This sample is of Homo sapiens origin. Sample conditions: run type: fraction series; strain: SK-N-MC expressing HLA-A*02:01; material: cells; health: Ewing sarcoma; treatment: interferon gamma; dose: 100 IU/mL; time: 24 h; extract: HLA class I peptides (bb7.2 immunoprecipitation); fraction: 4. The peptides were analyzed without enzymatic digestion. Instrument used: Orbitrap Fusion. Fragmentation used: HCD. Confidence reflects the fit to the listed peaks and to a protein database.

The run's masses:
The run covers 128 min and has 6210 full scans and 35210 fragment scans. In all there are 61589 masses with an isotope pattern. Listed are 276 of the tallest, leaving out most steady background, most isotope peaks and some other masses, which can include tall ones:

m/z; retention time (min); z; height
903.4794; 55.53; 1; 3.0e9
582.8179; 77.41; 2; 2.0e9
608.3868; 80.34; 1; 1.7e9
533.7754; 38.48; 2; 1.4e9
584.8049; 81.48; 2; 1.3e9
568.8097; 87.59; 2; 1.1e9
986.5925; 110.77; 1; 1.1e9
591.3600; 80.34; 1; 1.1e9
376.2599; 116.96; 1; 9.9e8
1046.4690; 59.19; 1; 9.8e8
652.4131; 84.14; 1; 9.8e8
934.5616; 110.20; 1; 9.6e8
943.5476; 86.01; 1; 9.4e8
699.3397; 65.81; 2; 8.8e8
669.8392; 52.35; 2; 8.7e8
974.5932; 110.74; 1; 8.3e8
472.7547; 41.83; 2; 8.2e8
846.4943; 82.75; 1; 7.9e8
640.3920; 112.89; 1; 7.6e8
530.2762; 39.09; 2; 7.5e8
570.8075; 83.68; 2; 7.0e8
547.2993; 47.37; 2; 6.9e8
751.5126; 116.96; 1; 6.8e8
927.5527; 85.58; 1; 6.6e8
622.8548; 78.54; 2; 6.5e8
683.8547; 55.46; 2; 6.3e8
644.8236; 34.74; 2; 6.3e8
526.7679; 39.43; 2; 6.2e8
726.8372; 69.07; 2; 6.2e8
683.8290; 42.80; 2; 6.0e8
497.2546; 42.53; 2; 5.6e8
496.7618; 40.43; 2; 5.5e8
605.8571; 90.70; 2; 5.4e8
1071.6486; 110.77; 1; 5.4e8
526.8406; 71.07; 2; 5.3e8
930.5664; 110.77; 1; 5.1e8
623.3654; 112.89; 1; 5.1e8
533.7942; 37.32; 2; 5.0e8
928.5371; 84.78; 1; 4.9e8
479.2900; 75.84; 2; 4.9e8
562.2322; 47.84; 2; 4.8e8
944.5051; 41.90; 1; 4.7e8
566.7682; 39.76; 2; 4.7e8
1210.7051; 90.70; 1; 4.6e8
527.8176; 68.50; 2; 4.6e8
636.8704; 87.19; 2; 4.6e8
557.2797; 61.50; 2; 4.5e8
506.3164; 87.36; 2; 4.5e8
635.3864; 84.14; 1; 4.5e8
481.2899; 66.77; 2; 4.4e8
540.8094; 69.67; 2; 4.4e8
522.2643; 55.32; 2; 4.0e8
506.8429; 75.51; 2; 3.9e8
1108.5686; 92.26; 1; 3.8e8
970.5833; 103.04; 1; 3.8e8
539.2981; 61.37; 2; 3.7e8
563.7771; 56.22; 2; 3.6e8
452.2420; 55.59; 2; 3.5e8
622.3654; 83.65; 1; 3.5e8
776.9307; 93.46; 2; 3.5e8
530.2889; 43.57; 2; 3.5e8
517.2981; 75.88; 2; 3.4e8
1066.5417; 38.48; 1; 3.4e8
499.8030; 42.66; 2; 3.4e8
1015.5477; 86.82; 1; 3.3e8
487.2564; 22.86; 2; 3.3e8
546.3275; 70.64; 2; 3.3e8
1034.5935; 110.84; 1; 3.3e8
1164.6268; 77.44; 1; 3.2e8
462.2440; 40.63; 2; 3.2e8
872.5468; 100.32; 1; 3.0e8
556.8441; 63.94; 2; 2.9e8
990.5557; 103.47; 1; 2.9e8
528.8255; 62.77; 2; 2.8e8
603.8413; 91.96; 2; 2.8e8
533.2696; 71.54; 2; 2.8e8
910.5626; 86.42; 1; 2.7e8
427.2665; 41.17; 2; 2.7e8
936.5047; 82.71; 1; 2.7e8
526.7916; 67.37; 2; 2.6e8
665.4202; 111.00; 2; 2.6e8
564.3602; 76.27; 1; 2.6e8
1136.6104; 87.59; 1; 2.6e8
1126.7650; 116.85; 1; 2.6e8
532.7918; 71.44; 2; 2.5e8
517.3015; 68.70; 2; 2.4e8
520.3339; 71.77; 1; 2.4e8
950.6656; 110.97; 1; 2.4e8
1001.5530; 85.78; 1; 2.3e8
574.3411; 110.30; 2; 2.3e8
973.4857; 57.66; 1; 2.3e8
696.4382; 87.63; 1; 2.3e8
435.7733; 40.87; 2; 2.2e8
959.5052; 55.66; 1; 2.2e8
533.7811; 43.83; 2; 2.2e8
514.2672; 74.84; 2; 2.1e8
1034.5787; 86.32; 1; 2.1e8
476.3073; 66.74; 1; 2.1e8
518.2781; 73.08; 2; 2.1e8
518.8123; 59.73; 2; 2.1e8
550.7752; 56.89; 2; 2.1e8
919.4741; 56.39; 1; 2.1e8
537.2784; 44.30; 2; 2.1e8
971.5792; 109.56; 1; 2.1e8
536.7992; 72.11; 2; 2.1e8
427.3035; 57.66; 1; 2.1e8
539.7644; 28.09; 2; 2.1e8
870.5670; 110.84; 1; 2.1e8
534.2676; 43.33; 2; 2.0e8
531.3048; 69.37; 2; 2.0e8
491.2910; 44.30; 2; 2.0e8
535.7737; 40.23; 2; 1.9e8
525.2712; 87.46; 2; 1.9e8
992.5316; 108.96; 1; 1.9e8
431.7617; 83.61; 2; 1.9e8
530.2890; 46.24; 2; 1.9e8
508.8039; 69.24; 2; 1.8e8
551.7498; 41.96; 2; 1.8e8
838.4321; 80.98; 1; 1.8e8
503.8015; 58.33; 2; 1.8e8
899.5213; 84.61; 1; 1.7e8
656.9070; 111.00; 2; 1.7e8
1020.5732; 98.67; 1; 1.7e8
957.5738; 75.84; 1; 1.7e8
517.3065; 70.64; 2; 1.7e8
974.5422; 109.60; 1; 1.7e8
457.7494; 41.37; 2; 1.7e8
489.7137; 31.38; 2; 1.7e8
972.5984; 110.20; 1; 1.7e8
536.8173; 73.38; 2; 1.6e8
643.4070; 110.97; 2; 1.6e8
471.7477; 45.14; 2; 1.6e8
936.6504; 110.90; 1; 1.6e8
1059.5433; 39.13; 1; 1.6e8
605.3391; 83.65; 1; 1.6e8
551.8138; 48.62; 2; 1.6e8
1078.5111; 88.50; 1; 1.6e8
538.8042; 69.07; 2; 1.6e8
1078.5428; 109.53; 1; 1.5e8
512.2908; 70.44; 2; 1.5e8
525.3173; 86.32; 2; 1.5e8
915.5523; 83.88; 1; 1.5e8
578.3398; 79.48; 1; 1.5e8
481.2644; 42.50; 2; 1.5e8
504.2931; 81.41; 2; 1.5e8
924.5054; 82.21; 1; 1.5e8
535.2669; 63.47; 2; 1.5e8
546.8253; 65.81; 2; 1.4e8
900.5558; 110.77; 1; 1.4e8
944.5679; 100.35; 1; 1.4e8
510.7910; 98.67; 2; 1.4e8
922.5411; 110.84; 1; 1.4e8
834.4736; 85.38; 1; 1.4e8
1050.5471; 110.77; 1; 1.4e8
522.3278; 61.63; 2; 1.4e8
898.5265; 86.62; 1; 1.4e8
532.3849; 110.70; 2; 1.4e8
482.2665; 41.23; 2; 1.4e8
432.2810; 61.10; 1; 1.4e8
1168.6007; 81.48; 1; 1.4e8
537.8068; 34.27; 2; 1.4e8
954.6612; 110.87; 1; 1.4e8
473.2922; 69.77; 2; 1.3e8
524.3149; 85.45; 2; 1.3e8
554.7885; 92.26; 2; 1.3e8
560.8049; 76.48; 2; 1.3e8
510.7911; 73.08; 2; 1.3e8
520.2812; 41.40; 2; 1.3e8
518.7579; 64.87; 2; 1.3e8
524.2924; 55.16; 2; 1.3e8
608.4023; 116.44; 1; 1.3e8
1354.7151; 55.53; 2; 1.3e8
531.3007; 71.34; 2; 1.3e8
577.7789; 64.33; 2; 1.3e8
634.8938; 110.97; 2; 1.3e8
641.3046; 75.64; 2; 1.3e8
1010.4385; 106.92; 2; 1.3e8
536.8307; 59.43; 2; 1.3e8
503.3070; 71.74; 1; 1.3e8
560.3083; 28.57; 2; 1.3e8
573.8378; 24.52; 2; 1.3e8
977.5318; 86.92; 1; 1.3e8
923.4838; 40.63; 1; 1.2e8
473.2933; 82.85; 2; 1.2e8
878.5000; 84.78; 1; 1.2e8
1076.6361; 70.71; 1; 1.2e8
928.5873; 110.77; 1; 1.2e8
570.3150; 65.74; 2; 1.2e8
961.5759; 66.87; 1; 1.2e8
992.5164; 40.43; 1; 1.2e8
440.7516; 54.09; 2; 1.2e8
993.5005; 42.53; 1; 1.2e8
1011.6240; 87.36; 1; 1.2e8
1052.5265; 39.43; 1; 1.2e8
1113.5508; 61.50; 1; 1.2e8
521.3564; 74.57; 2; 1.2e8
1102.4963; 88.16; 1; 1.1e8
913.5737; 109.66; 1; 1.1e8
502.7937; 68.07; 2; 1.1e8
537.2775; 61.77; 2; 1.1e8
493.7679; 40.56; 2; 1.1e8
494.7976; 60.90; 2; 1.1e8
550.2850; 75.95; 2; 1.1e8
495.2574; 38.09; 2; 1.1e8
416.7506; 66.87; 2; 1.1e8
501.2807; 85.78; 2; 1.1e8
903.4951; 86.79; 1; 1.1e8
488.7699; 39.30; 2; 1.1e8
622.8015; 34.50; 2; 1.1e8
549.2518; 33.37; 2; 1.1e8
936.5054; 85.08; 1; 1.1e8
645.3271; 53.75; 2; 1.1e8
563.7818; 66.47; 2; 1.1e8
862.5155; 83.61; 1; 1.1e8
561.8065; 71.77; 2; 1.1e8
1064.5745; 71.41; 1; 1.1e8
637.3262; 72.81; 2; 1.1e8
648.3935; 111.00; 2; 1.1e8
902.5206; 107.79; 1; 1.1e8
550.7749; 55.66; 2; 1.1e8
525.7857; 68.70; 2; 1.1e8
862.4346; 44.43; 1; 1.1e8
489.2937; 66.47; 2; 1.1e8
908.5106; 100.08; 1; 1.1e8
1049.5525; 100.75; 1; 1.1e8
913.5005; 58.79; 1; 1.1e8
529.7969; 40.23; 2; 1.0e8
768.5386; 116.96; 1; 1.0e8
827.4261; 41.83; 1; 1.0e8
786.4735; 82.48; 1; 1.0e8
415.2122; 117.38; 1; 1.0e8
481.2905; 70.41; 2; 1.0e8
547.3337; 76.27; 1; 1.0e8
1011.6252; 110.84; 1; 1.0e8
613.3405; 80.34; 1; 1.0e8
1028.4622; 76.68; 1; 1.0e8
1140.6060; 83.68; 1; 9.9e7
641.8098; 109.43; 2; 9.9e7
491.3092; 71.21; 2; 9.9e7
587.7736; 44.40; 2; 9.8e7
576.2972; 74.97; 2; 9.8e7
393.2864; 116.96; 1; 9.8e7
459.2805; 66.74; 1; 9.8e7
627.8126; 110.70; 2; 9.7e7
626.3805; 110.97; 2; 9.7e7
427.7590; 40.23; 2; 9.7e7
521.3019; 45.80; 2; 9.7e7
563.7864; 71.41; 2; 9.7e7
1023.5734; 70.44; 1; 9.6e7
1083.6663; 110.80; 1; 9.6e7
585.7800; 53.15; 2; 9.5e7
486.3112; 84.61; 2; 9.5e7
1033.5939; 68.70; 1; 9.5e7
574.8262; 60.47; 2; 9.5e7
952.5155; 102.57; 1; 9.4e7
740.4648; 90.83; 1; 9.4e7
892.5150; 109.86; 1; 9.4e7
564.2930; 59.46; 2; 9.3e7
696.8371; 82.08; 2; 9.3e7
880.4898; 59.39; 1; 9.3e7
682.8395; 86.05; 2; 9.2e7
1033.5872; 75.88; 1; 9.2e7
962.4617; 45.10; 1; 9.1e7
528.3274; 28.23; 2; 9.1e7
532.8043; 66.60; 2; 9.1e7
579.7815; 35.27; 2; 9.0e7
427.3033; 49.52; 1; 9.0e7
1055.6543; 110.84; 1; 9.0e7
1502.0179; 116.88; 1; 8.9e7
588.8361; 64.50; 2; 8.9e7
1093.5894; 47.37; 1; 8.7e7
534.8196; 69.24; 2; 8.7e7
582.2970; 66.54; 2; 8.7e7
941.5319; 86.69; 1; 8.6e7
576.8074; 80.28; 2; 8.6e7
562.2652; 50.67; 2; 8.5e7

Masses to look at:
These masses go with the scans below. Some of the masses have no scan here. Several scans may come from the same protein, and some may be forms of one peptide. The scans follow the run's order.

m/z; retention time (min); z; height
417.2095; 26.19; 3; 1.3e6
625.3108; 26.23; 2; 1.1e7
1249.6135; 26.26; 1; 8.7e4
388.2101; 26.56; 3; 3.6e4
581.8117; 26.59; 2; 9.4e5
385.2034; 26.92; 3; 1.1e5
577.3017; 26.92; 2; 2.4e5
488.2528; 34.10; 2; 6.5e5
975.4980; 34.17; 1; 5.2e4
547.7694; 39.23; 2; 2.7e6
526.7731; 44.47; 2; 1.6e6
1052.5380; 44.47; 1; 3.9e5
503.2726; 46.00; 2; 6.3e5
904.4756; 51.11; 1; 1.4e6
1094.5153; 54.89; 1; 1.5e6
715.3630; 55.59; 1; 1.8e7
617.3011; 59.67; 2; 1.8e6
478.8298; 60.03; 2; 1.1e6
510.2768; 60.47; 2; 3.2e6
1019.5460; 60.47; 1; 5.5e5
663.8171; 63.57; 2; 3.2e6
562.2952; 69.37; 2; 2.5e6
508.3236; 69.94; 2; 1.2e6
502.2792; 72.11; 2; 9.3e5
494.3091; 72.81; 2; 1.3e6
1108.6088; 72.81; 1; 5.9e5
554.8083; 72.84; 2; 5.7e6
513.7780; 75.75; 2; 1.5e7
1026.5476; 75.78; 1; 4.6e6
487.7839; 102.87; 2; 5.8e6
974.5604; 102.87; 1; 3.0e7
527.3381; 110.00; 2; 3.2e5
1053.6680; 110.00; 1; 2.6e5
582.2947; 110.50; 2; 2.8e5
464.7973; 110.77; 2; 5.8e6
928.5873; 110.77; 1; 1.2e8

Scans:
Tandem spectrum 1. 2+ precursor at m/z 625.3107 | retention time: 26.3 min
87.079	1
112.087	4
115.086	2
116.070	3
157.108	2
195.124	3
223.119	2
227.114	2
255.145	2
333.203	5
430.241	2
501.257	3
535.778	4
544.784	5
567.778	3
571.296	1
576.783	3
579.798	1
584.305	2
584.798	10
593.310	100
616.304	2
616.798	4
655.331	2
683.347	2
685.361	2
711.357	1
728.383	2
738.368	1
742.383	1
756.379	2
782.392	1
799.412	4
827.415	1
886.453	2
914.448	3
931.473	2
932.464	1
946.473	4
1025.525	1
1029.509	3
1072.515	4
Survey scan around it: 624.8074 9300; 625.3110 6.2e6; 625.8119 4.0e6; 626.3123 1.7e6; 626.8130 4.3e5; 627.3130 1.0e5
Best hit: RM[+15.9949]FGGPGTASRP
Assignment confidence: fairly confident
Source protein: Vimentin (VIM, P08670)
Fragment annotation:
593.310 → precursor-CH4SO²⁺
616.798 → precursor-NH3²⁺
799.412 → y9
946.473 → y10
112.087 → R-NH3 immonium
1029.509 → y11-CH4SO
567.778 → b11²⁺
116.070 → y1
914.448 → b10-CH4SO
501.257 → b5-CH4SO
655.331 → b7-CH4SO
255.145 → y2-NH3
756.379 → b8-CH4SO
430.241 → y4
616.304 → precursor-H2O²⁺
685.361 → y7
742.383 → y8
827.415 → b9-CH4SO

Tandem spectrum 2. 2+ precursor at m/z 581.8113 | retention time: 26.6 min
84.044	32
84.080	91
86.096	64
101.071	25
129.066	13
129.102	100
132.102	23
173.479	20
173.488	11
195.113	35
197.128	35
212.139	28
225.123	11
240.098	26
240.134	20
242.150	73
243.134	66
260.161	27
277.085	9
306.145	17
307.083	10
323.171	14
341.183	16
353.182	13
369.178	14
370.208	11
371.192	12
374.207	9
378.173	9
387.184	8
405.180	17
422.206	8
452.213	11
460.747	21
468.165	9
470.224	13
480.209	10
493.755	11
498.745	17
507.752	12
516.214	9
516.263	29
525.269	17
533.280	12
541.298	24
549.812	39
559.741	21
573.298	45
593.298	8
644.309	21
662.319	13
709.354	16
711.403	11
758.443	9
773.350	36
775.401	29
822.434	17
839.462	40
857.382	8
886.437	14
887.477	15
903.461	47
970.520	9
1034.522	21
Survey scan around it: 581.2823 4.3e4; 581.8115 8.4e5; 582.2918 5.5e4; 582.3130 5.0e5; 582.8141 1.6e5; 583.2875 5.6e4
Best hit: KM[+15.9949]EKEIQQL
Assignment confidence: confident
Source protein: Centrosomal protein of 95 kDa (CEP95, Q96GE4)
Fragment annotation:
84.080 → K-NH3 immonium
242.150 → y2-H2O
243.134 → y2-NH3
86.096 → L/I immonium
903.461 → b7
573.298 → precursor-NH3²⁺
839.462 → b7-CH4SO
549.812 → precursor-CH4SO²⁺
84.044 → E-H2O immonium
775.401 → b6
516.263 → b8²⁺
212.139 → b2-CH4SO
260.161 → y2
101.071 → Q immonium
132.102 → y1
1034.522 → y8
644.309 → b5-H2O
405.180 → b3
341.183 → b3-CH4SO
887.477 → y7
886.437 → b7-NH3
662.319 → b5
371.192 → y3-NH3
533.280 → b4
507.752 → b8-NH3²⁺
370.208 → y3-H2O
711.403 → b6-CH4SO
758.443 → y6
970.520 → y8-CH4SO

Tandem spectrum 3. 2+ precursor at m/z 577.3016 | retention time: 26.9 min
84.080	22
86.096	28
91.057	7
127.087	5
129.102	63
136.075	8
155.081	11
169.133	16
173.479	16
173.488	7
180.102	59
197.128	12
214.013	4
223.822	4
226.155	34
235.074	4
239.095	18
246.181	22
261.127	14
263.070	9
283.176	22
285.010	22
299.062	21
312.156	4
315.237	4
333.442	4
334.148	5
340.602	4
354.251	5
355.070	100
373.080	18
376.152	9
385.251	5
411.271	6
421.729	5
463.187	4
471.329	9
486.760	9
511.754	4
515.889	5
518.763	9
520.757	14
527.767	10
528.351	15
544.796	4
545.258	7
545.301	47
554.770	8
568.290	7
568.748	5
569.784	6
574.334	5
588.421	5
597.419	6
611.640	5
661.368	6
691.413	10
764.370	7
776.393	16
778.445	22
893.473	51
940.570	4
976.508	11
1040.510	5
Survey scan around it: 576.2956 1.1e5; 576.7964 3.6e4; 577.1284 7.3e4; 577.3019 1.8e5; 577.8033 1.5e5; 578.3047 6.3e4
Best hit: LM[+15.9949]DSYGPKKV
Assignment confidence: confident
Source protein: Fanconi anemia group I protein (FANCI, Q9NVI1)
Fragment annotation:
893.473 → y8
545.301 → precursor-CH4SO²⁺
86.096 → L/I immonium
778.445 → y7
283.176 → int GPK
84.080 → K-NH3 immonium
246.181 → y2
528.351 → y5
261.127 → b2
520.757 → y9²⁺
197.128 → b2-CH4SO
976.508 → y9-CH4SO
691.413 → y6
518.763 → b9²⁺
471.329 → y4
376.152 → b3
136.075 → Y immonium
568.290 → precursor-H2O²⁺
411.271 → int GPKK
1040.510 → y9
354.251 → int PKK
511.754 → y9-H2O²⁺
463.187 → b4
312.156 → b3-CH4SO

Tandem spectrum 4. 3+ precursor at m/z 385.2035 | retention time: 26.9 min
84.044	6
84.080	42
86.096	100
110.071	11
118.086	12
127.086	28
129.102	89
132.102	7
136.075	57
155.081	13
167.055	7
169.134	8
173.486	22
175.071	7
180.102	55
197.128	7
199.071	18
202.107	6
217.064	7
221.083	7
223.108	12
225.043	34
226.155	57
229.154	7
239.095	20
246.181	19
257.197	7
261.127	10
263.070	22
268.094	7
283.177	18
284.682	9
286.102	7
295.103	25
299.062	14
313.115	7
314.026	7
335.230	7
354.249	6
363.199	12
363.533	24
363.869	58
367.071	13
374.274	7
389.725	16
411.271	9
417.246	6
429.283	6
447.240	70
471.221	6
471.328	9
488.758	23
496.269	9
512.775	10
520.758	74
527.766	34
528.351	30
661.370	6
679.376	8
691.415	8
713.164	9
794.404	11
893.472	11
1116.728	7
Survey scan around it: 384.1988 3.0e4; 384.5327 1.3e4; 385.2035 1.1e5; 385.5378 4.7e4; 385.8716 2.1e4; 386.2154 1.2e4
Same neutral mass as scan 3, at another charge and at about the same time. The peaks in common include scan 3's b2, y2, y4, y5, y6, y8 and y9²⁺.
Best hit: LM[+15.9949]DSYGPKKV
Assignment confidence: confident
Source protein: Fanconi anemia group I protein (FANCI, Q9NVI1)
Fragment annotation:
86.096 → L/I immonium
520.758 → y9²⁺
447.240 → y8²⁺
363.869 → precursor-CH4SO³⁺
136.075 → Y immonium
84.080 → K-NH3 immonium
528.351 → y5
488.758 → y9-CH4SO²⁺
246.181 → y2
283.177 → int GPK
389.725 → y7²⁺
118.086 → y1
893.472 → y8
261.127 → b2
471.328 → y4
411.271 → int GPKK
691.415 → y6
374.274 → y3
197.128 → b2-CH4SO
229.154 → y2-NH3
354.249 → int PKK

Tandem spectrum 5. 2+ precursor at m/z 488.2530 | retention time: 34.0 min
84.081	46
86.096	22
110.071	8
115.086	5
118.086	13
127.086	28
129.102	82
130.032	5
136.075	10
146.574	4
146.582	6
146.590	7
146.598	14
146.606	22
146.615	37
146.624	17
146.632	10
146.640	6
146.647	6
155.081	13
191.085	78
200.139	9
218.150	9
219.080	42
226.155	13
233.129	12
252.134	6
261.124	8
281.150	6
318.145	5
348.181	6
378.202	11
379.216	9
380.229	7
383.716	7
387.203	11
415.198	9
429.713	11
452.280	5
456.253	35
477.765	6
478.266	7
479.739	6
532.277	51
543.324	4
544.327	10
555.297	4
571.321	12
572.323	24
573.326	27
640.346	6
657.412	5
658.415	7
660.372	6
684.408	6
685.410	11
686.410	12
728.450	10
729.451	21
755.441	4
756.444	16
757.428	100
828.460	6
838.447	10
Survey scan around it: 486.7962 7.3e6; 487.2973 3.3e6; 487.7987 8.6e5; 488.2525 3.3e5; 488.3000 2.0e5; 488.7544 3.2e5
Best hit: M[+15.9949]APKPGPYV
Assignment confidence: confident
Source protein: Adenylyl cyclase-associated protein 1 (CAP1, Q01518)
Fragment annotation:
757.428 → y7
191.085 → a2
532.277 → y5
84.081 → K-NH3 immonium
219.080 → b2
456.253 → precursor-CH4SO²⁺
155.081 → b2-CH4SO
118.086 → y1
378.202 → y3
429.713 → b8²⁺
136.075 → Y immonium
415.198 → int PGPY
379.216 → y7²⁺
380.229 → b4-CH4SO
252.134 → b3-CH4SO
348.181 → b7²⁺
479.739 → precursor-NH3²⁺
660.372 → y6
640.346 → int PKPGPY
281.150 → y2
828.460 → y8
318.145 → int GPY

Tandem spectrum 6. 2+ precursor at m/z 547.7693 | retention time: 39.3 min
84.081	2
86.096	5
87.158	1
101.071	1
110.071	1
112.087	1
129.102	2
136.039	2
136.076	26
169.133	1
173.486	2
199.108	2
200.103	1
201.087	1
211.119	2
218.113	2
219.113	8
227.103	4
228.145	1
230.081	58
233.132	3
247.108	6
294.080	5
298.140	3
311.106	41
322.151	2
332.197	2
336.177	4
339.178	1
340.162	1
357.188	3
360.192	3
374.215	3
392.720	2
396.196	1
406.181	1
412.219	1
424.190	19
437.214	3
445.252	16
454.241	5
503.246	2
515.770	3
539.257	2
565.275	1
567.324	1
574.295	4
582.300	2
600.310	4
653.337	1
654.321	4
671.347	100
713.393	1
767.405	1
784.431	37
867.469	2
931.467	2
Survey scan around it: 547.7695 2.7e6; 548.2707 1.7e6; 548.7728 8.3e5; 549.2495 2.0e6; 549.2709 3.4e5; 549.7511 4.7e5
Best hit: YM[+15.9949]IPEARQA
Assignment confidence: confident
Source protein: Ubiquitin carboxyl-terminal hydrolase 34 (USP34, Q70CQ2)
Fragment annotation:
671.347 → y6
311.106 → b2
784.431 → y7
136.076 → Y immonium
424.190 → b3
445.252 → y4
247.108 → b2-CH4SO
454.241 → int PEAR
86.096 → L/I immonium
574.295 → y5
227.103 → int PE
654.321 → y6-NH3
336.177 → y6²⁺
374.215 → y3
298.140 → int PEA
515.770 → precursor-CH4SO²⁺
360.192 → b3-CH4SO
357.188 → y3-NH3
539.257 → precursor-NH3²⁺
503.246 → b8²⁺
199.108 → int PE-CO
218.113 → y2
582.300 → int PEARQ
931.467 → y8
867.469 → y8-CH4SO
392.720 → y7²⁺
201.087 → y2-NH3
112.087 → R-NH3 immonium
101.071 → Q immonium
228.145 → int AR
767.405 → y7-NH3
200.103 → y2-H2O
653.337 → y6-H2O
406.181 → b3-H2O
396.196 → a3

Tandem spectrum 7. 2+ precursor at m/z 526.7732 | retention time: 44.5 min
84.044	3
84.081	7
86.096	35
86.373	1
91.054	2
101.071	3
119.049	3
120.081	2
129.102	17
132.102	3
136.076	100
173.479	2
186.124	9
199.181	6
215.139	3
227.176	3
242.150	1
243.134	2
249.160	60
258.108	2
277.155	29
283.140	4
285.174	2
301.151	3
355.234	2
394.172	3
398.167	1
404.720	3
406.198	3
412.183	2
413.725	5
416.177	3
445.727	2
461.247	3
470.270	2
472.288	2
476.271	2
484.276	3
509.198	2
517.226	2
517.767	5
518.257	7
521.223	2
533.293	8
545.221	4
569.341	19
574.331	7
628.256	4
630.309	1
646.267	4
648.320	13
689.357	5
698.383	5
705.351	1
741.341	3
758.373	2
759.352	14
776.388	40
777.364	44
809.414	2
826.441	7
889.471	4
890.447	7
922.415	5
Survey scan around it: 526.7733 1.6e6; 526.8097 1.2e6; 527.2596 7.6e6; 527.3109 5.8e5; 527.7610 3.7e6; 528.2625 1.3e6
Best hit: YLSDITRNA
Assignment confidence: confident
Source protein: Protein broad-minded (TBC1D32, Q96NH3)
Fragment annotation:
136.076 → Y immonium
249.160 → a2
776.388 → y7
86.096 → L/I immonium
277.155 → b2
574.331 → y5
518.257 → precursor-NH3²⁺
689.357 → y6
517.767 → precursor-H2O²⁺
889.471 → y8
461.247 → y4
215.139 → int IT
758.373 → y7-H2O
Probably co-isolated: LLQEPPRTV [z=2] - b2 227.176, b3 355.234, y4 472.288, b4 484.276, y5 569.341, y6 698.383, y7 826.441

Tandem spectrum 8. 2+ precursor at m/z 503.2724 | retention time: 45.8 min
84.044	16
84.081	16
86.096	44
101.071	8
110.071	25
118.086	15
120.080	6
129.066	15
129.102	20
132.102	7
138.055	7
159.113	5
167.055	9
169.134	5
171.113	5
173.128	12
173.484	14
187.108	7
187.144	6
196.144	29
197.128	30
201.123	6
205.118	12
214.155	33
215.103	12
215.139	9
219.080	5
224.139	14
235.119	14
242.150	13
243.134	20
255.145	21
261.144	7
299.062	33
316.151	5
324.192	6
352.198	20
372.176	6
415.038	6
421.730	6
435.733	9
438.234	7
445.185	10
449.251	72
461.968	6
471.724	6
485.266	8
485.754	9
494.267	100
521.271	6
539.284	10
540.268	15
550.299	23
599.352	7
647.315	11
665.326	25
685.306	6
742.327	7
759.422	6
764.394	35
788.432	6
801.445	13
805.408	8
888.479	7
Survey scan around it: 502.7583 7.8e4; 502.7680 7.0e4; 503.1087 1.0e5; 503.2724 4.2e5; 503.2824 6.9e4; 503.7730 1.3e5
Best hit: QIVDTPPHV
Assignment confidence: confident
Source protein: Splicing factor 45 (RBM17, Q96I25)
Fragment annotation:
494.267 → precursor-H2O²⁺
449.251 → y4
86.096 → L/I immonium
764.394 → y7
214.155 → a2
110.071 → H immonium
665.326 → y6
550.299 → y5
255.145 → y2
352.198 → y3
84.044 → Q-NH3 immonium
540.268 → b5-NH3
118.086 → y1
235.119 → int PH
224.139 → b2-H2O
242.150 → b2
215.103 → int VD
647.315 → y6-H2O
539.284 → b5-H2O
101.071 → a1
438.234 → b4-H2O
187.108 → int VD-CO
324.192 → b3-NH3
316.151 → int VDT

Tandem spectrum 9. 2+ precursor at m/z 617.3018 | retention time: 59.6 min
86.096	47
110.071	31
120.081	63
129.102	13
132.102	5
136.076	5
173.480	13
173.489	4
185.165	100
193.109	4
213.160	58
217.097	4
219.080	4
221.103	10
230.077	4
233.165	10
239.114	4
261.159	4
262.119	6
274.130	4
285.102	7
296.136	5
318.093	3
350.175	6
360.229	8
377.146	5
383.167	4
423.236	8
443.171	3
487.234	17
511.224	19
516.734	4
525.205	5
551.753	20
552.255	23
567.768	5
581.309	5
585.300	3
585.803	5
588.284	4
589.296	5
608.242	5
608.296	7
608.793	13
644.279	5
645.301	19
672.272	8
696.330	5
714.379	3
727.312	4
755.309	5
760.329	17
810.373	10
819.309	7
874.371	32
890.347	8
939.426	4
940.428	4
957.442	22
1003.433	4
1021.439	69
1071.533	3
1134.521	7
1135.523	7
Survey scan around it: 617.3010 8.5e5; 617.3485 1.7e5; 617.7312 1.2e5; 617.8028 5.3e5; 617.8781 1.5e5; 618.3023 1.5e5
Best hit: VLFNDGTHM[+15.9949]AL
Assignment confidence: confident
Source protein: Serine/threonine-protein kinase PLK3 (PLK3, Q9H4B4)
Fragment annotation:
185.165 → a2
1021.439 → y9
120.081 → F immonium
213.160 → b2
86.096 → L/I immonium
874.371 → y8
110.071 → H immonium
552.255 → b10²⁺ isotope
957.442 → y9-CH4SO
551.753 → b10²⁺
645.301 → y6
511.224 → y9²⁺
760.329 → y7
487.234 → y4
608.793 → precursor-NH3²⁺
810.373 → y8-CH4SO
221.103 → int TH-H2O
233.165 → int LF-CO
423.236 → y4-CH4SO
360.229 → b3
608.296 → precursor-H2O²⁺
285.102 → int HM[+15.9949]
1135.523 → y10 isotope
1134.521 → y10
262.119 → int FN
350.175 → y3
589.296 → b5
696.330 → y7-CH4SO
567.768 → y10²⁺
377.146 → int FND
296.136 → int GTH
132.102 → y1
585.803 → precursor-CH4SO²⁺ isotope
1003.433 → y9-H2O
239.114 → int TH
219.080 → int M[+15.9949]A
230.077 → int ND
261.159 → int LF
588.284 → y5
443.171 → int GTHM[+15.9949]
585.300 → precursor-CH4SO²⁺

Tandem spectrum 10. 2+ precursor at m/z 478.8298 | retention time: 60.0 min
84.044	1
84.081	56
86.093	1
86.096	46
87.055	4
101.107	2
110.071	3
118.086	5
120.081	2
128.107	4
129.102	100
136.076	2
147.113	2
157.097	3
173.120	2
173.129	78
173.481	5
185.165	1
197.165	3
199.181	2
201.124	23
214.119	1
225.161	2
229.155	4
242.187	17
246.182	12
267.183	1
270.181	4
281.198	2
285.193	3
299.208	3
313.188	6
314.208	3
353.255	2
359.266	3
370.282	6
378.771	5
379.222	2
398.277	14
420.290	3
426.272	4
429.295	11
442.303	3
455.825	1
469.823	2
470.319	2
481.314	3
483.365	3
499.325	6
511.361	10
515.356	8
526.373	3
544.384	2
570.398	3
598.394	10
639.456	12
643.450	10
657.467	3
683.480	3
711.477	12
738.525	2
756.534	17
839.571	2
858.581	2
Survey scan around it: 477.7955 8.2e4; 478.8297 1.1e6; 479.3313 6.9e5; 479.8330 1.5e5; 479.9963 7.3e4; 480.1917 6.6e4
Best hit: SILKGVLKV
Assignment confidence: confident
Source protein: Eukaryotic translation initiation factor 2 subunit 3B (EIF2S3B, Q2VIR3) (or a close relative)
Fragment annotation:
129.102 → int GV-CO
173.129 → a2
84.081 → K-NH3 immonium
86.096 → L/I immonium
201.124 → b2
756.534 → y7
242.187 → int LK
398.277 → int LKGV
711.477 → b7
246.182 → y2
643.450 → y6
598.394 → b6
515.356 → y5
499.325 → b5
118.086 → y1
378.771 → y7²⁺
229.155 → y2-NH3
270.181 → int GVL
420.290 → b8²⁺
299.208 → int LKG
157.097 → int GV
359.266 → y3
314.208 → b3
481.314 → b5-H2O
570.398 → a6
285.193 → int KGV
683.480 → a7
442.303 → b4
470.319 → precursor-NH3²⁺
469.823 → precursor-H2O²⁺
101.107 → K immonium
839.571 → b8

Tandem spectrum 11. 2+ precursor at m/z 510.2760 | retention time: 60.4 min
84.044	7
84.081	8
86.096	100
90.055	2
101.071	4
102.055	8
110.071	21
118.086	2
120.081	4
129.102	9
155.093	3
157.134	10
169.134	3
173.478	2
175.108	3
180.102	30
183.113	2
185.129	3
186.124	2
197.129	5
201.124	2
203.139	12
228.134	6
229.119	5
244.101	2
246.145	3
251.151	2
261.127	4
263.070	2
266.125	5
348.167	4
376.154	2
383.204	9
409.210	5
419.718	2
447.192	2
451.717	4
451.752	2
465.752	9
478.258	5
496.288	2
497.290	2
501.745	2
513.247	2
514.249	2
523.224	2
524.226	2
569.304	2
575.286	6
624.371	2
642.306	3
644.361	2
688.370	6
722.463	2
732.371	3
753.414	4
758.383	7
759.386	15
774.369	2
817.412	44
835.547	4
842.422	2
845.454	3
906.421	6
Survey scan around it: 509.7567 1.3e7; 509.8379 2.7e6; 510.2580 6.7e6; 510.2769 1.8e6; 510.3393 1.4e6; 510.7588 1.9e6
Best hit: KM[+15.9949]ALDIEIA
Assignment confidence: fairly confident
Source protein: Vimentin (VIM, P08670) (or a close relative)
Fragment annotation:
86.096 → L/I immonium
817.412 → b7
203.139 → y2
465.752 → b8²⁺
102.055 → E immonium
84.081 → K-NH3 immonium
84.044 → E-H2O immonium
688.370 → b6
575.286 → b5
229.119 → int LD
409.210 → b7²⁺
753.414 → b7-CH4SO
185.129 → y2-H2O
201.124 → int LD-CO
447.192 → int M[+15.9949]ALD
90.055 → y1
624.371 → b6-CH4SO
Probably co-isolated: LM[+15.9949]DFIHQV [z=2] - y1 118.086, y2 246.145, b2 261.127, b3 376.154, y3 383.204, y4 496.288, b4 523.224, y6 758.383

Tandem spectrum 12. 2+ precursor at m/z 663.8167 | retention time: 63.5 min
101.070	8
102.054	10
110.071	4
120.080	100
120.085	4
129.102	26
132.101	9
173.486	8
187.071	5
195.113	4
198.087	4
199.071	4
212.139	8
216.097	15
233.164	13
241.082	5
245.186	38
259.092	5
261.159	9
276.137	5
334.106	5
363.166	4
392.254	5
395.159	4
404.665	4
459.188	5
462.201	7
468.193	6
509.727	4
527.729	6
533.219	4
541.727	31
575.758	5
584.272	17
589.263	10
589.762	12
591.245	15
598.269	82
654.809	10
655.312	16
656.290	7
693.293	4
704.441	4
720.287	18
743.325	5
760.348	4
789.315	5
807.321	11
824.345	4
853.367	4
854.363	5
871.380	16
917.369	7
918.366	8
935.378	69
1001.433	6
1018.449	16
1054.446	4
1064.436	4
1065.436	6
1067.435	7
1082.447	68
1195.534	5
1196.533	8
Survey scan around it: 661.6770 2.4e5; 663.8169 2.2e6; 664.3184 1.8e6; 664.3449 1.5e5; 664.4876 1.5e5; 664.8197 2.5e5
Best hit: KM[+15.9949]GEEESQFLL
Assignment confidence: confident
Source protein: Ubiquitin carboxyl-terminal hydrolase 34 (USP34, Q70CQ2)
Fragment annotation:
120.080 → F immonium
598.269 → b10²⁺
935.378 → b8
1082.447 → b9
245.186 → y2
541.727 → b9²⁺
720.287 → b6
1018.449 → b9-CH4SO
871.380 → b8-CH4SO
591.245 → b5
216.097 → int SQ
233.164 → int FL-CO
589.762 → b10-H2O²⁺ isotope
807.321 → b7
654.809 → precursor-H2O²⁺
102.054 → E immonium
589.263 → b10-H2O²⁺
261.159 → int FL
132.101 → y1
212.139 → b2-CH4SO
101.070 → Q immonium
918.366 → b8-H2O isotope
656.290 → b6-CH4SO
917.369 → b8-H2O
462.201 → b4
468.193 → b8²⁺
334.106 → int M[+15.9949]GE
459.188 → b8-H2O²⁺
259.092 → int EE
392.254 → y3
276.137 → b2
789.315 → b7-H2O
187.071 → int GE
1195.534 → b10
241.082 → int EE-H2O
743.325 → b7-CH4SO
198.087 → int SQ-H2O
1064.436 → b9-H2O
395.159 → b7-H2O²⁺
1054.446 → a9
363.166 → int SQF
533.219 → b9-NH3²⁺

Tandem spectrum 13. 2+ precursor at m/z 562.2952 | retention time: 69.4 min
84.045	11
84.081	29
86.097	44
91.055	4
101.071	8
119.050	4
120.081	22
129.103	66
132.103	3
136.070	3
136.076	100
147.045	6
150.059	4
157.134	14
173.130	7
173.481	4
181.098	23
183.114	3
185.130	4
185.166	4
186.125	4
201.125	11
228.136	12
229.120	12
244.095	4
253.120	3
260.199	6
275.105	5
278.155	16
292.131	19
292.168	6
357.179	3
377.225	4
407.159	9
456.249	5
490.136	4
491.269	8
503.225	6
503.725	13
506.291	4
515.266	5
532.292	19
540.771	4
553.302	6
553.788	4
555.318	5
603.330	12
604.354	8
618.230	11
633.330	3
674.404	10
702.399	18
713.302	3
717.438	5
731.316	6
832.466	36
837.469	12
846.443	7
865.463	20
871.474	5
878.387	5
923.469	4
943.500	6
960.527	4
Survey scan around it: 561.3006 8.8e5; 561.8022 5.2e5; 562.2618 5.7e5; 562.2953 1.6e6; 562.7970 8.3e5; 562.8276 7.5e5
Best hit: YQDLLNVKM
Assignment confidence: confident
Source protein: Vimentin (VIM, P08670) (or a close relative)
Fragment annotation:
136.076 → Y immonium
86.097 → L/I immonium
832.466 → y7
84.081 → K-NH3 immonium
292.131 → b2
278.155 → y2
84.045 → Q-NH3 immonium
407.159 → b3
101.071 → Q immonium
491.269 → y4
604.354 → y5
846.443 → b7
943.500 → y8-NH3
275.105 → b2-NH3
456.249 → int DLLN
717.438 → y6
377.225 → y3
553.788 → precursor-NH3²⁺
960.527 → y8
150.059 → y1
357.179 → int QDL
633.330 → b5
Probably co-isolated: RFIDAVYKL [z=2] - y1 132.103, y2 260.199, b4 532.292, b5 603.330, b6 702.399, b7 865.463

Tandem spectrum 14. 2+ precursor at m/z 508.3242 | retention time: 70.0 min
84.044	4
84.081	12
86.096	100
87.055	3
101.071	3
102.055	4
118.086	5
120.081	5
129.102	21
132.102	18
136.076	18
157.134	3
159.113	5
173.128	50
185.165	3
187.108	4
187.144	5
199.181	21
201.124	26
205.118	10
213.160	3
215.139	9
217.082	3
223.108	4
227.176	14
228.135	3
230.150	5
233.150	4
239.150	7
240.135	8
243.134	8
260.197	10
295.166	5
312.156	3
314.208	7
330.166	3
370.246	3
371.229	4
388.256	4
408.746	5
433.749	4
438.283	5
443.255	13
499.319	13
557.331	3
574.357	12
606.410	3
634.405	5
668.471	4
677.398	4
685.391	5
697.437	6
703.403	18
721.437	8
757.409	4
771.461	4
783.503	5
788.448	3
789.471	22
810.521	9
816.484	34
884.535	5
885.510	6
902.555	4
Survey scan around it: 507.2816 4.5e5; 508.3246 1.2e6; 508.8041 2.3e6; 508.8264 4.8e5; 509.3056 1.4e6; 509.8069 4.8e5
Best hit: ILTKVIDTL
Assignment confidence: confident
Source protein: Damage-control phosphatase ARMT1 (ARMT1, Q9H993)
Fragment annotation:
86.096 → L/I immonium
789.471 → y7
199.181 → a2
132.102 → y1
227.176 → b2
499.319 → precursor-H2O²⁺
84.081 → K-NH3 immonium
215.139 → y2-H2O
783.503 → b7
771.461 → y7-H2O
233.150 → y2
668.471 → b6
902.555 → y8
330.166 → y3-H2O
Probably co-isolated: SLLESVQKL [z=2] - b2 201.124, y2 260.197, b3 314.208, y3 388.256, y5 574.357, y6 703.403, b7 757.409, y7 816.484, b8 885.510

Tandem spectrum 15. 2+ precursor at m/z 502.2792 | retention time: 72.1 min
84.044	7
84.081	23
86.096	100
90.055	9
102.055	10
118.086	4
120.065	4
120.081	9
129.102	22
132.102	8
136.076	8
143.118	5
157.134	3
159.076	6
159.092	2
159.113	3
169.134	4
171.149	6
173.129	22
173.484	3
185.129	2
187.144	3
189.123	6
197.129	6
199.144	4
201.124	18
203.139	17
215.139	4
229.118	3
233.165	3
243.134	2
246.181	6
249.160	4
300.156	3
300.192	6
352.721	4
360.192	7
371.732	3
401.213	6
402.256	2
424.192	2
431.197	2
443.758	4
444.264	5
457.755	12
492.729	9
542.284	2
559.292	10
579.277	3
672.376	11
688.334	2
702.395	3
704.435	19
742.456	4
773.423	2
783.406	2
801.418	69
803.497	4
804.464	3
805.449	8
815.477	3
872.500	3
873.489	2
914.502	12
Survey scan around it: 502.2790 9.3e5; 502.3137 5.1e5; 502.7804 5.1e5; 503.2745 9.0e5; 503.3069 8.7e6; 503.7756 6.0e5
Relative to scan 11, the neutral mass is about 15.99 Da lighter. Shared peaks include scan 11's y1 and y2. Shifted by that mass, divided by the ion's charge: that scan's b5 to 559.292, b6 to 672.376, b7 to 801.418, b7²⁺ to 401.213, b8²⁺ to 457.755.
Best hit: KMALDIEIA
Assignment confidence: fairly confident
Source protein: Vimentin (VIM, P08670) (or a close relative)
Fragment annotation:
86.096 → L/I immonium
801.418 → b7
84.081 → K-NH3 immonium
201.124 → int LD-CO
203.139 → y2
457.755 → b8²⁺
914.502 → b8
672.376 → b6
102.055 → E immonium
559.292 → b5
90.055 → y1
84.044 → E-H2O immonium
401.213 → b7²⁺
444.264 → b4
215.139 → int IE-CO
229.118 → int LD
300.156 → int ALD
185.129 → y2-H2O
431.197 → int MALD
783.406 → b7-H2O
542.284 → y5-H2O
773.423 → a7
243.134 → int IE

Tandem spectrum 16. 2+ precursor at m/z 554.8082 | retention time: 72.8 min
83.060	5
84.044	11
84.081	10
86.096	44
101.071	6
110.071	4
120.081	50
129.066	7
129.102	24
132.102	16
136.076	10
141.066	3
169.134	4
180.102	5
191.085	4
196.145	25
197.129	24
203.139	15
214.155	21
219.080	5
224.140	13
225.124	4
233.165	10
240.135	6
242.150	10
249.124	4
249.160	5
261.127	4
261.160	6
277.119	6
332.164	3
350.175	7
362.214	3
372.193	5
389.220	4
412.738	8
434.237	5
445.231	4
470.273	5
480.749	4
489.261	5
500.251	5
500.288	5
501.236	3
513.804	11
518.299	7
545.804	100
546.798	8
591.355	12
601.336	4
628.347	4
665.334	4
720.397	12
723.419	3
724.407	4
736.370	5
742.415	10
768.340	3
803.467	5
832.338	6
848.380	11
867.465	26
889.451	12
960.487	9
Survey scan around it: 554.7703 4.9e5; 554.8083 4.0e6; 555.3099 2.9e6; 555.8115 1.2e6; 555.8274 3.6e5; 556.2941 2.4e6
Best hit: QLFEKIM[+15.9949]AL
Assignment confidence: confident
Source protein: RNA helicase aquarius (AQR, O60306)
Fragment annotation:
545.804 → precursor-H2O²⁺
120.081 → F immonium
86.096 → L/I immonium
867.465 → y7
214.155 → a2
132.102 → y1
203.139 → y2
224.140 → b2-H2O
889.451 → b7-NH3
720.397 → y6
591.355 → y5
84.044 → E-H2O immonium
742.415 → b6-NH3
242.150 → b2
84.081 → K-NH3 immonium
233.165 → int LF-CO
960.487 → b8-NH3
350.175 → y3
518.299 → int LFEK
277.119 → int FE
101.071 → a1
261.160 → int LF
500.251 → b4-H2O
219.080 → int M[+15.9949]A
489.261 → b8²⁺
434.237 → y7²⁺
803.467 → y7-CH4SO
372.193 → b3-NH3
261.127 → int IM[+15.9949]
389.220 → b3
628.347 → b5-H2O
445.231 → b7-NH3²⁺
191.085 → int M[+15.9949]A-CO
225.124 → b2-NH3
480.749 → b8-NH3²⁺
249.124 → int FE-CO
332.164 → y3-H2O
501.236 → b4-NH3

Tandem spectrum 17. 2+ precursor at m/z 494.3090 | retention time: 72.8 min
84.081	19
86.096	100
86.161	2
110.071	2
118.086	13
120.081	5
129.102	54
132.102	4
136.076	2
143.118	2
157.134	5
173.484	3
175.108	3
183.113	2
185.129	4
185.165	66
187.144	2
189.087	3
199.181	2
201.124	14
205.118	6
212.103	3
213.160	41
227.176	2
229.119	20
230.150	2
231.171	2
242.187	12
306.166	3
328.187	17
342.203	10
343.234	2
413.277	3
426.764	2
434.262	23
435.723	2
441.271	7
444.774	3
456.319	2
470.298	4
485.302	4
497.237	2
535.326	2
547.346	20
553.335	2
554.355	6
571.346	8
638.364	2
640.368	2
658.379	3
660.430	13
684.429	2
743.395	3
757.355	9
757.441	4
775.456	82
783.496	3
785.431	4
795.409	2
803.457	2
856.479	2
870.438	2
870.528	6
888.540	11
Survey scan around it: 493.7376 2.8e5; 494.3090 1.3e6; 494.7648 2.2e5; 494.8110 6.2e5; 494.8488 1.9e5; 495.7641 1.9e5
Best hit: VLDLLKTSV
Assignment confidence: confident
Source protein: Fanconi anemia group I protein (FANCI, Q9NVI1)
Fragment annotation:
86.096 → L/I immonium
775.456 → y7
185.165 → a2
213.160 → b2
434.262 → y4
229.119 → int LD
547.346 → y5
84.081 → K-NH3 immonium
328.187 → b3
201.124 → int LD-CO
660.430 → y6
118.086 → y1
242.187 → int LK
888.540 → y8
342.203 → int LDL
441.271 → b4
870.528 → b8
205.118 → y2
554.355 → b5
757.441 → y7-H2O
485.302 → precursor-H2O²⁺
470.298 → int DLLK
783.496 → b7
306.166 → y3
413.277 → a4
189.087 → int TS
444.774 → y8²⁺
230.150 → int KT
343.234 → int LKT
199.181 → int LL-CO
456.319 → int LLKT
426.764 → b8-H2O²⁺
227.176 → int LL

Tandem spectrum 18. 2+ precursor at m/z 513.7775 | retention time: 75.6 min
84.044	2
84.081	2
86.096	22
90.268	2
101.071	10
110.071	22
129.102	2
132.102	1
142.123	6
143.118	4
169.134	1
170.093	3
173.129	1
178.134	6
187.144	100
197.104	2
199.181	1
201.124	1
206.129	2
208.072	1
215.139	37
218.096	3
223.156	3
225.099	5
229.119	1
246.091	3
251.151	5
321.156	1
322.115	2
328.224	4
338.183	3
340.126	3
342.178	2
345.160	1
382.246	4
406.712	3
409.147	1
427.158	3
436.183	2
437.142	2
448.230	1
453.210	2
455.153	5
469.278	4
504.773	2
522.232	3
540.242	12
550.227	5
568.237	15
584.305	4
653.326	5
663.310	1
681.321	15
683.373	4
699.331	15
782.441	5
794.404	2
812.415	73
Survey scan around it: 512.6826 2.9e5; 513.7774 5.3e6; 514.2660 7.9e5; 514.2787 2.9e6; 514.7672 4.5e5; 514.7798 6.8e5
Best hit: TILDDSHLL
Assignment confidence: confident
Source protein: RNA helicase aquarius (AQR, O60306)
Fragment annotation:
187.144 → a2
812.415 → y7
215.139 → b2
86.096 → L/I immonium
110.071 → H immonium
681.321 → y6-H2O
699.331 → y6
455.153 → int DDSH
225.099 → int SH
251.151 → int HL
584.305 → y5
382.246 → y3
469.278 → y4
328.224 → b3
223.156 → int HL-CO
406.712 → y7²⁺
340.126 → int DSH
338.183 → int SHL
794.404 → y7-H2O
197.104 → int SH-CO
504.773 → precursor-H2O²⁺
453.210 → int DSHL
322.115 → int DSH-H2O
201.124 → int LD-CO
229.119 → int LD
448.230 → b8²⁺
132.102 → y1
Probably co-isolated: NMVDIIHSV [z=2] - b2 246.091, y3 342.178, b3 345.160, y6 683.373, y7 782.441

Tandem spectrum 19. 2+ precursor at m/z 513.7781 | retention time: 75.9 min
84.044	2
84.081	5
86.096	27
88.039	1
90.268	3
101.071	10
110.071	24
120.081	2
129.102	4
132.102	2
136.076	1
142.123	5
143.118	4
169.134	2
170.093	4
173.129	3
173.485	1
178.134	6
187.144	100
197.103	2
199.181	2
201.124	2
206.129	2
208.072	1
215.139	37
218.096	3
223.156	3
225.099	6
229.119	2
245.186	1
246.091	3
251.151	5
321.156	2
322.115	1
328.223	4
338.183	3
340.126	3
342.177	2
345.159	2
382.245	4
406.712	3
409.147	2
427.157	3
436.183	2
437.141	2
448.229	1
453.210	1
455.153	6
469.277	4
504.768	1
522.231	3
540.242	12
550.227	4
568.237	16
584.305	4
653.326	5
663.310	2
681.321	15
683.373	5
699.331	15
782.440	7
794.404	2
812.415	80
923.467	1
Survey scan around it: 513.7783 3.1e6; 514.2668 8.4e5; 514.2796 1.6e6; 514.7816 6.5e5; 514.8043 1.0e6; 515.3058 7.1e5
Same precursor as scan 18 and at about the same time. The peaks in common include scan 18's b8²⁺, y1, y3, y4, y5, y6, y7 and y7²⁺.
Best hit: TILDDSHLL
Assignment confidence: confident
Source protein: RNA helicase aquarius (AQR, O60306)
Fragment annotation:
187.144 → a2
812.415 → y7
215.139 → b2
86.096 → L/I immonium
110.071 → H immonium
699.331 → y6
681.321 → y6-H2O
455.153 → int DDSH
225.099 → int SH
251.151 → int HL
584.305 → y5
382.245 → y3
328.223 → b3
469.277 → y4
406.712 → y7²⁺
223.156 → int HL-CO
340.126 → int DSH
338.183 → int SHL
794.404 → y7-H2O
197.103 → int SH-CO
229.119 → int LD
201.124 → int LD-CO
132.102 → y1
322.115 → int DSH-H2O
504.768 → precursor-H2O²⁺
448.229 → b8²⁺
453.210 → int DSHL
88.039 → D immonium
245.186 → y2
Probably co-isolated: NMVDIIHSV [z=2] - b2 246.091, y3 342.177, b3 345.159, y6 683.373, y7 782.440

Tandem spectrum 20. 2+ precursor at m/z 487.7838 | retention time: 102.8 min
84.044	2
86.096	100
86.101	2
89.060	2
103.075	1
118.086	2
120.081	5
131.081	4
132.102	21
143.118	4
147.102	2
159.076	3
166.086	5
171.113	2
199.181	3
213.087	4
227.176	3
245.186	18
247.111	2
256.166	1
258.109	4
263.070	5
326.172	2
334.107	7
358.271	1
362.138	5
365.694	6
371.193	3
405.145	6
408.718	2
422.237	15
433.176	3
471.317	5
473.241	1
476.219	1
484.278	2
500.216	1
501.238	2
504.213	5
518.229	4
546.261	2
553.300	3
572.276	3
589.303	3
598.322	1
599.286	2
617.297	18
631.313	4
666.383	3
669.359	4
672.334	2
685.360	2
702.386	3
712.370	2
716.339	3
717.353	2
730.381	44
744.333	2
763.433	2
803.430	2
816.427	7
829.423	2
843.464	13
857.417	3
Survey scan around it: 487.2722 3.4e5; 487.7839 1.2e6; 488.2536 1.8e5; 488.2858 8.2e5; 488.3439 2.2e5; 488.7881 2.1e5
Best hit: VM[+15.9949]DAALLLI
Assignment confidence: confident
Source protein: Eukaryotic translation initiation factor 2 subunit 3B (EIF2S3B, Q2VIR3) (or a close relative)
Fragment annotation:
86.096 → L/I immonium
730.381 → b7
132.102 → y1
245.186 → y2
617.297 → b6
843.464 → b8
334.107 → int M[+15.9949]DA
405.145 → int M[+15.9949]DAA
504.213 → b5
362.138 → b3
263.070 → int M[+15.9949]D
258.109 → int DAA
589.303 → a6
553.300 → b6-CH4SO
702.386 → a7
433.176 → b4
371.193 → int DAAL
227.176 → y2-H2O
666.383 → b7-CH4SO
712.370 → b7-H2O
247.111 → b2
599.286 → b6-H2O
358.271 → y3
256.166 → int AAL
476.219 → a5

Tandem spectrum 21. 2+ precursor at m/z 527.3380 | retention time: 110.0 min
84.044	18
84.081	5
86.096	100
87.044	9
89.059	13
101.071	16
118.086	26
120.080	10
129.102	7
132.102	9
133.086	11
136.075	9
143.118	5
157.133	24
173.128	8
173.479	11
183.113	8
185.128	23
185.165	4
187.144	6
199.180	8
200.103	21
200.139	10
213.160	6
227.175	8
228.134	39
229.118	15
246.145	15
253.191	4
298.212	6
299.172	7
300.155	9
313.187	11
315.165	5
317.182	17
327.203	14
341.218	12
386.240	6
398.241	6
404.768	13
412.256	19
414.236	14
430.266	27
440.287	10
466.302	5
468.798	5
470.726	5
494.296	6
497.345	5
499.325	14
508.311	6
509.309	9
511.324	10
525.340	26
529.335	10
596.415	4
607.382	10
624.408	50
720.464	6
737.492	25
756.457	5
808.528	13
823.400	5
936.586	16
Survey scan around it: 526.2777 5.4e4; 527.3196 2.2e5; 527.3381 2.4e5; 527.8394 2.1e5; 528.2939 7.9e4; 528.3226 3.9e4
Best hit: ALINLVIAQV
Assignment confidence: confident
Source protein: Ubiquitin carboxyl-terminal hydrolase 34 (USP34, Q70CQ2)
Fragment annotation:
86.096 → L/I immonium
624.408 → b6
228.134 → y2-H2O
430.266 → y4
118.086 → y1
525.340 → b5
737.492 → b7
157.133 → a2
185.128 → b2
200.103 → int AQ
412.256 → b4
84.044 → Q-NH3 immonium
317.182 → y3
936.586 → b9
101.071 → Q immonium
229.118 → y2-NH3
246.145 → y2
327.203 → int NLV
808.528 → b8
341.218 → int LIN
313.187 → int IAQ
529.335 → y5
607.382 → b6-NH3
440.287 → int INLV
300.155 → y3-NH3
199.180 → int LI-CO
227.175 → int LI
299.172 → y3-H2O
508.311 → b5-NH3
720.464 → b7-NH3
298.212 → b3
213.160 → int LV
497.345 → a5
756.457 → y7
185.165 → int LV-CO
596.415 → a6

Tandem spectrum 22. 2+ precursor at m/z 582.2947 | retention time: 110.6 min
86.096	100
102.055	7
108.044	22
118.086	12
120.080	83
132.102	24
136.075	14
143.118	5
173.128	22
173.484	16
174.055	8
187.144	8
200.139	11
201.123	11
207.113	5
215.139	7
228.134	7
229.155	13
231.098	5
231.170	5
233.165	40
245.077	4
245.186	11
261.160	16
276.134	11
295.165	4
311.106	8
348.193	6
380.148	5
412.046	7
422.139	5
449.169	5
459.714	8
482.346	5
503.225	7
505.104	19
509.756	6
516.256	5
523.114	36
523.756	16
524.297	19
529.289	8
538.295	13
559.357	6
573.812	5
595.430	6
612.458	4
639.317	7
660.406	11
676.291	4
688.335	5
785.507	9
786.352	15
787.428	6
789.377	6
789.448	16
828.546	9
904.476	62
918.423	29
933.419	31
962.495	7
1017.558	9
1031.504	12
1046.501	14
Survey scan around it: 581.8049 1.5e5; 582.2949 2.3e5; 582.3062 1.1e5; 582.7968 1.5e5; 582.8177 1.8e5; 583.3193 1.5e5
Best hit: SLFQYM[+15.9949]FLV
Assignment confidence: confident
Source protein: Dermatan-sulfate epimerase (DSE, Q9UL01)
Fragment annotation:
86.096 → L/I immonium
120.080 → F immonium
933.419 → b7
173.128 → a2
786.352 → b6
136.075 → Y immonium
1046.501 → b8
118.086 → y1
201.123 → b2
639.317 → b5
348.193 → b3
231.170 → y2
688.335 → y5
Probably co-isolated: FLDETLRSLA [z=2] - b2 261.160, y5 559.357, y6 660.406, y7 789.448, y8 904.476, b8 962.495, y9 1017.558

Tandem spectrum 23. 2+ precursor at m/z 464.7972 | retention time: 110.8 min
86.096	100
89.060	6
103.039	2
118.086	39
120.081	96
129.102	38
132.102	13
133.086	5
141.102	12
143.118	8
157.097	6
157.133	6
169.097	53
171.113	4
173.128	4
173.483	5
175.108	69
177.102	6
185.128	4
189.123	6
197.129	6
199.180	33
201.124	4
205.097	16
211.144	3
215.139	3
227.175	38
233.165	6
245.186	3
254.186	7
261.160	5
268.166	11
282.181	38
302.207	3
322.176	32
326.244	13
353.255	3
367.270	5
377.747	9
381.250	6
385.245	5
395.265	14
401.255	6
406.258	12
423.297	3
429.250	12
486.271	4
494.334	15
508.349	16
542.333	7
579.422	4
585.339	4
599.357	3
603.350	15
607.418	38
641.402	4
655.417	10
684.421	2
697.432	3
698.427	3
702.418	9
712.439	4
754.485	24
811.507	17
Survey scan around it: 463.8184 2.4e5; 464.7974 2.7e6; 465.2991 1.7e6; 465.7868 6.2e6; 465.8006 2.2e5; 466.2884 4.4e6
Best hit: IIVPAIFGV
Assignment confidence: confident
Source protein: Glycerol-3-phosphate acyltransferase 4 (GPAT4, Q86UL3)
Fragment annotation:
86.096 → L/I immonium
120.081 → F immonium
175.108 → y2
169.097 → int PA
118.086 → y1
607.418 → b6
282.181 → int PAI
227.175 → b2
199.180 → a2
322.176 → y3
754.485 → b7
811.507 → b8
205.097 → int FG
603.350 → y6
494.334 → b5
326.244 → b3
429.250 → int PAIF
141.102 → int PA-CO
268.166 → int VPA
702.418 → y7
157.097 → y2-H2O
197.129 → int VP
157.133 → int AI-CO
177.102 → int FG-CO
381.250 → int IVPA
233.165 → int IF-CO
261.160 → int IF
579.422 → a6
185.128 → int AI
486.271 → int PAIFG
423.297 → b4

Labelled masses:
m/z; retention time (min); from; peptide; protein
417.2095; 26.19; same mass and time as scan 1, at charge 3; RM[+15.9949]FGGPGTASRP; VIM
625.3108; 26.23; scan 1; RM[+15.9949]FGGPGTASRP; VIM
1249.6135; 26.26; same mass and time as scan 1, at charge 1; RM[+15.9949]FGGPGTASRP; VIM
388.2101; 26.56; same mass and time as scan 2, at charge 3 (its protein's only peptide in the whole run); KM[+15.9949]EKEIQQL; CEP95 (rests on one peptide)
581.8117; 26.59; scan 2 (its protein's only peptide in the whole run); KM[+15.9949]EKEIQQL; CEP95 (rests on one peptide)
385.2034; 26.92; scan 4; LM[+15.9949]DSYGPKKV; FANCI
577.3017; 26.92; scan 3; LM[+15.9949]DSYGPKKV; FANCI
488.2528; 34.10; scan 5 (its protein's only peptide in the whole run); M[+15.9949]APKPGPYV; CAP1 (rests on one peptide)
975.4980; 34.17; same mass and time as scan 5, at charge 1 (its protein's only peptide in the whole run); M[+15.9949]APKPGPYV; CAP1 (rests on one peptide)
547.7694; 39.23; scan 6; YM[+15.9949]IPEARQA; USP34
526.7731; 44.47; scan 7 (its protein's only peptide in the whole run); YLSDITRNA; TBC1D32 (rests on one peptide)
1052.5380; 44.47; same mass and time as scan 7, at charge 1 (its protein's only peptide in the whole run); YLSDITRNA; TBC1D32 (rests on one peptide)
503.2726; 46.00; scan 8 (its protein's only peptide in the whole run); QIVDTPPHV; RBM17 (rests on one peptide)
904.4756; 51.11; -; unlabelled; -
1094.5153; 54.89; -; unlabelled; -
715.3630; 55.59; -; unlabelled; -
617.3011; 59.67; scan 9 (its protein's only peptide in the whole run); VLFNDGTHM[+15.9949]AL; PLK3 (rests on one peptide)
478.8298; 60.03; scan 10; SILKGVLKV; EIF2S3B (or a close relative)
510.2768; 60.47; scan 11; KM[+15.9949]ALDIEIA; VIM (or a close relative)
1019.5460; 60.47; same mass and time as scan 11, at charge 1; KM[+15.9949]ALDIEIA; VIM (or a close relative)
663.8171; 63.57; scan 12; KM[+15.9949]GEEESQFLL; USP34
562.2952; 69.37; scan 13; YQDLLNVKM; VIM (or a close relative)
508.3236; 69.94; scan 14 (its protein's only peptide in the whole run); ILTKVIDTL; ARMT1 (rests on one peptide)
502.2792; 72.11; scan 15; KMALDIEIA; VIM (or a close relative)
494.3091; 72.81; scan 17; VLDLLKTSV; FANCI
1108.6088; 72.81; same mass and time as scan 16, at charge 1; QLFEKIM[+15.9949]AL; AQR
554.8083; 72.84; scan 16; QLFEKIM[+15.9949]AL; AQR
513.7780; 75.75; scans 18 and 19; TILDDSHLL; AQR
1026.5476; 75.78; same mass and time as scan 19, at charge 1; TILDDSHLL; AQR
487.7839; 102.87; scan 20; VM[+15.9949]DAALLLI; EIF2S3B (or a close relative)
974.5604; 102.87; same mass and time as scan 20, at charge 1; VM[+15.9949]DAALLLI; EIF2S3B (or a close relative)
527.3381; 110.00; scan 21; ALINLVIAQV; USP34
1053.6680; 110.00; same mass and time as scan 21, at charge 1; ALINLVIAQV; USP34
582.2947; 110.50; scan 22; SLFQYM[+15.9949]FLV; DSE
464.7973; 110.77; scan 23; IIVPAIFGV; GPAT4
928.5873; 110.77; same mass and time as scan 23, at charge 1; IIVPAIFGV; GPAT4

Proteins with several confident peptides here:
- Scans 1, 11, 13 and 15: 3 peptides of Vimentin (VIM, P08670). These scans cover residues 13-24 and 383-398 of its 466 residues. 2 of the peptides could also come from a close relative.
- Scans 3, 4 and 17: 2 peptides of Fanconi anemia group I protein (FANCI, Q9NVI1). These scans cover residues 326-334 and 389-398 of its 1328 residues.
- Scans 6, 12 and 21: 3 peptides of Ubiquitin carboxyl-terminal hydrolase 34 (USP34, Q70CQ2). These scans cover residues 65-74, 1913-1921 and 2451-2461 of its 3546 residues.
- Scans 10 and 20: 2 peptides of Eukaryotic translation initiation factor 2 subunit 3B (EIF2S3B, Q2VIR3). These scans cover residues 151-159 and 282-290 of its 472 residues. Each could also come from a close relative.
- Scans 16, 18 and 19: 2 peptides of RNA helicase aquarius (AQR, O60306). These scans cover residues 272-280 and 861-869 of its 1485 residues.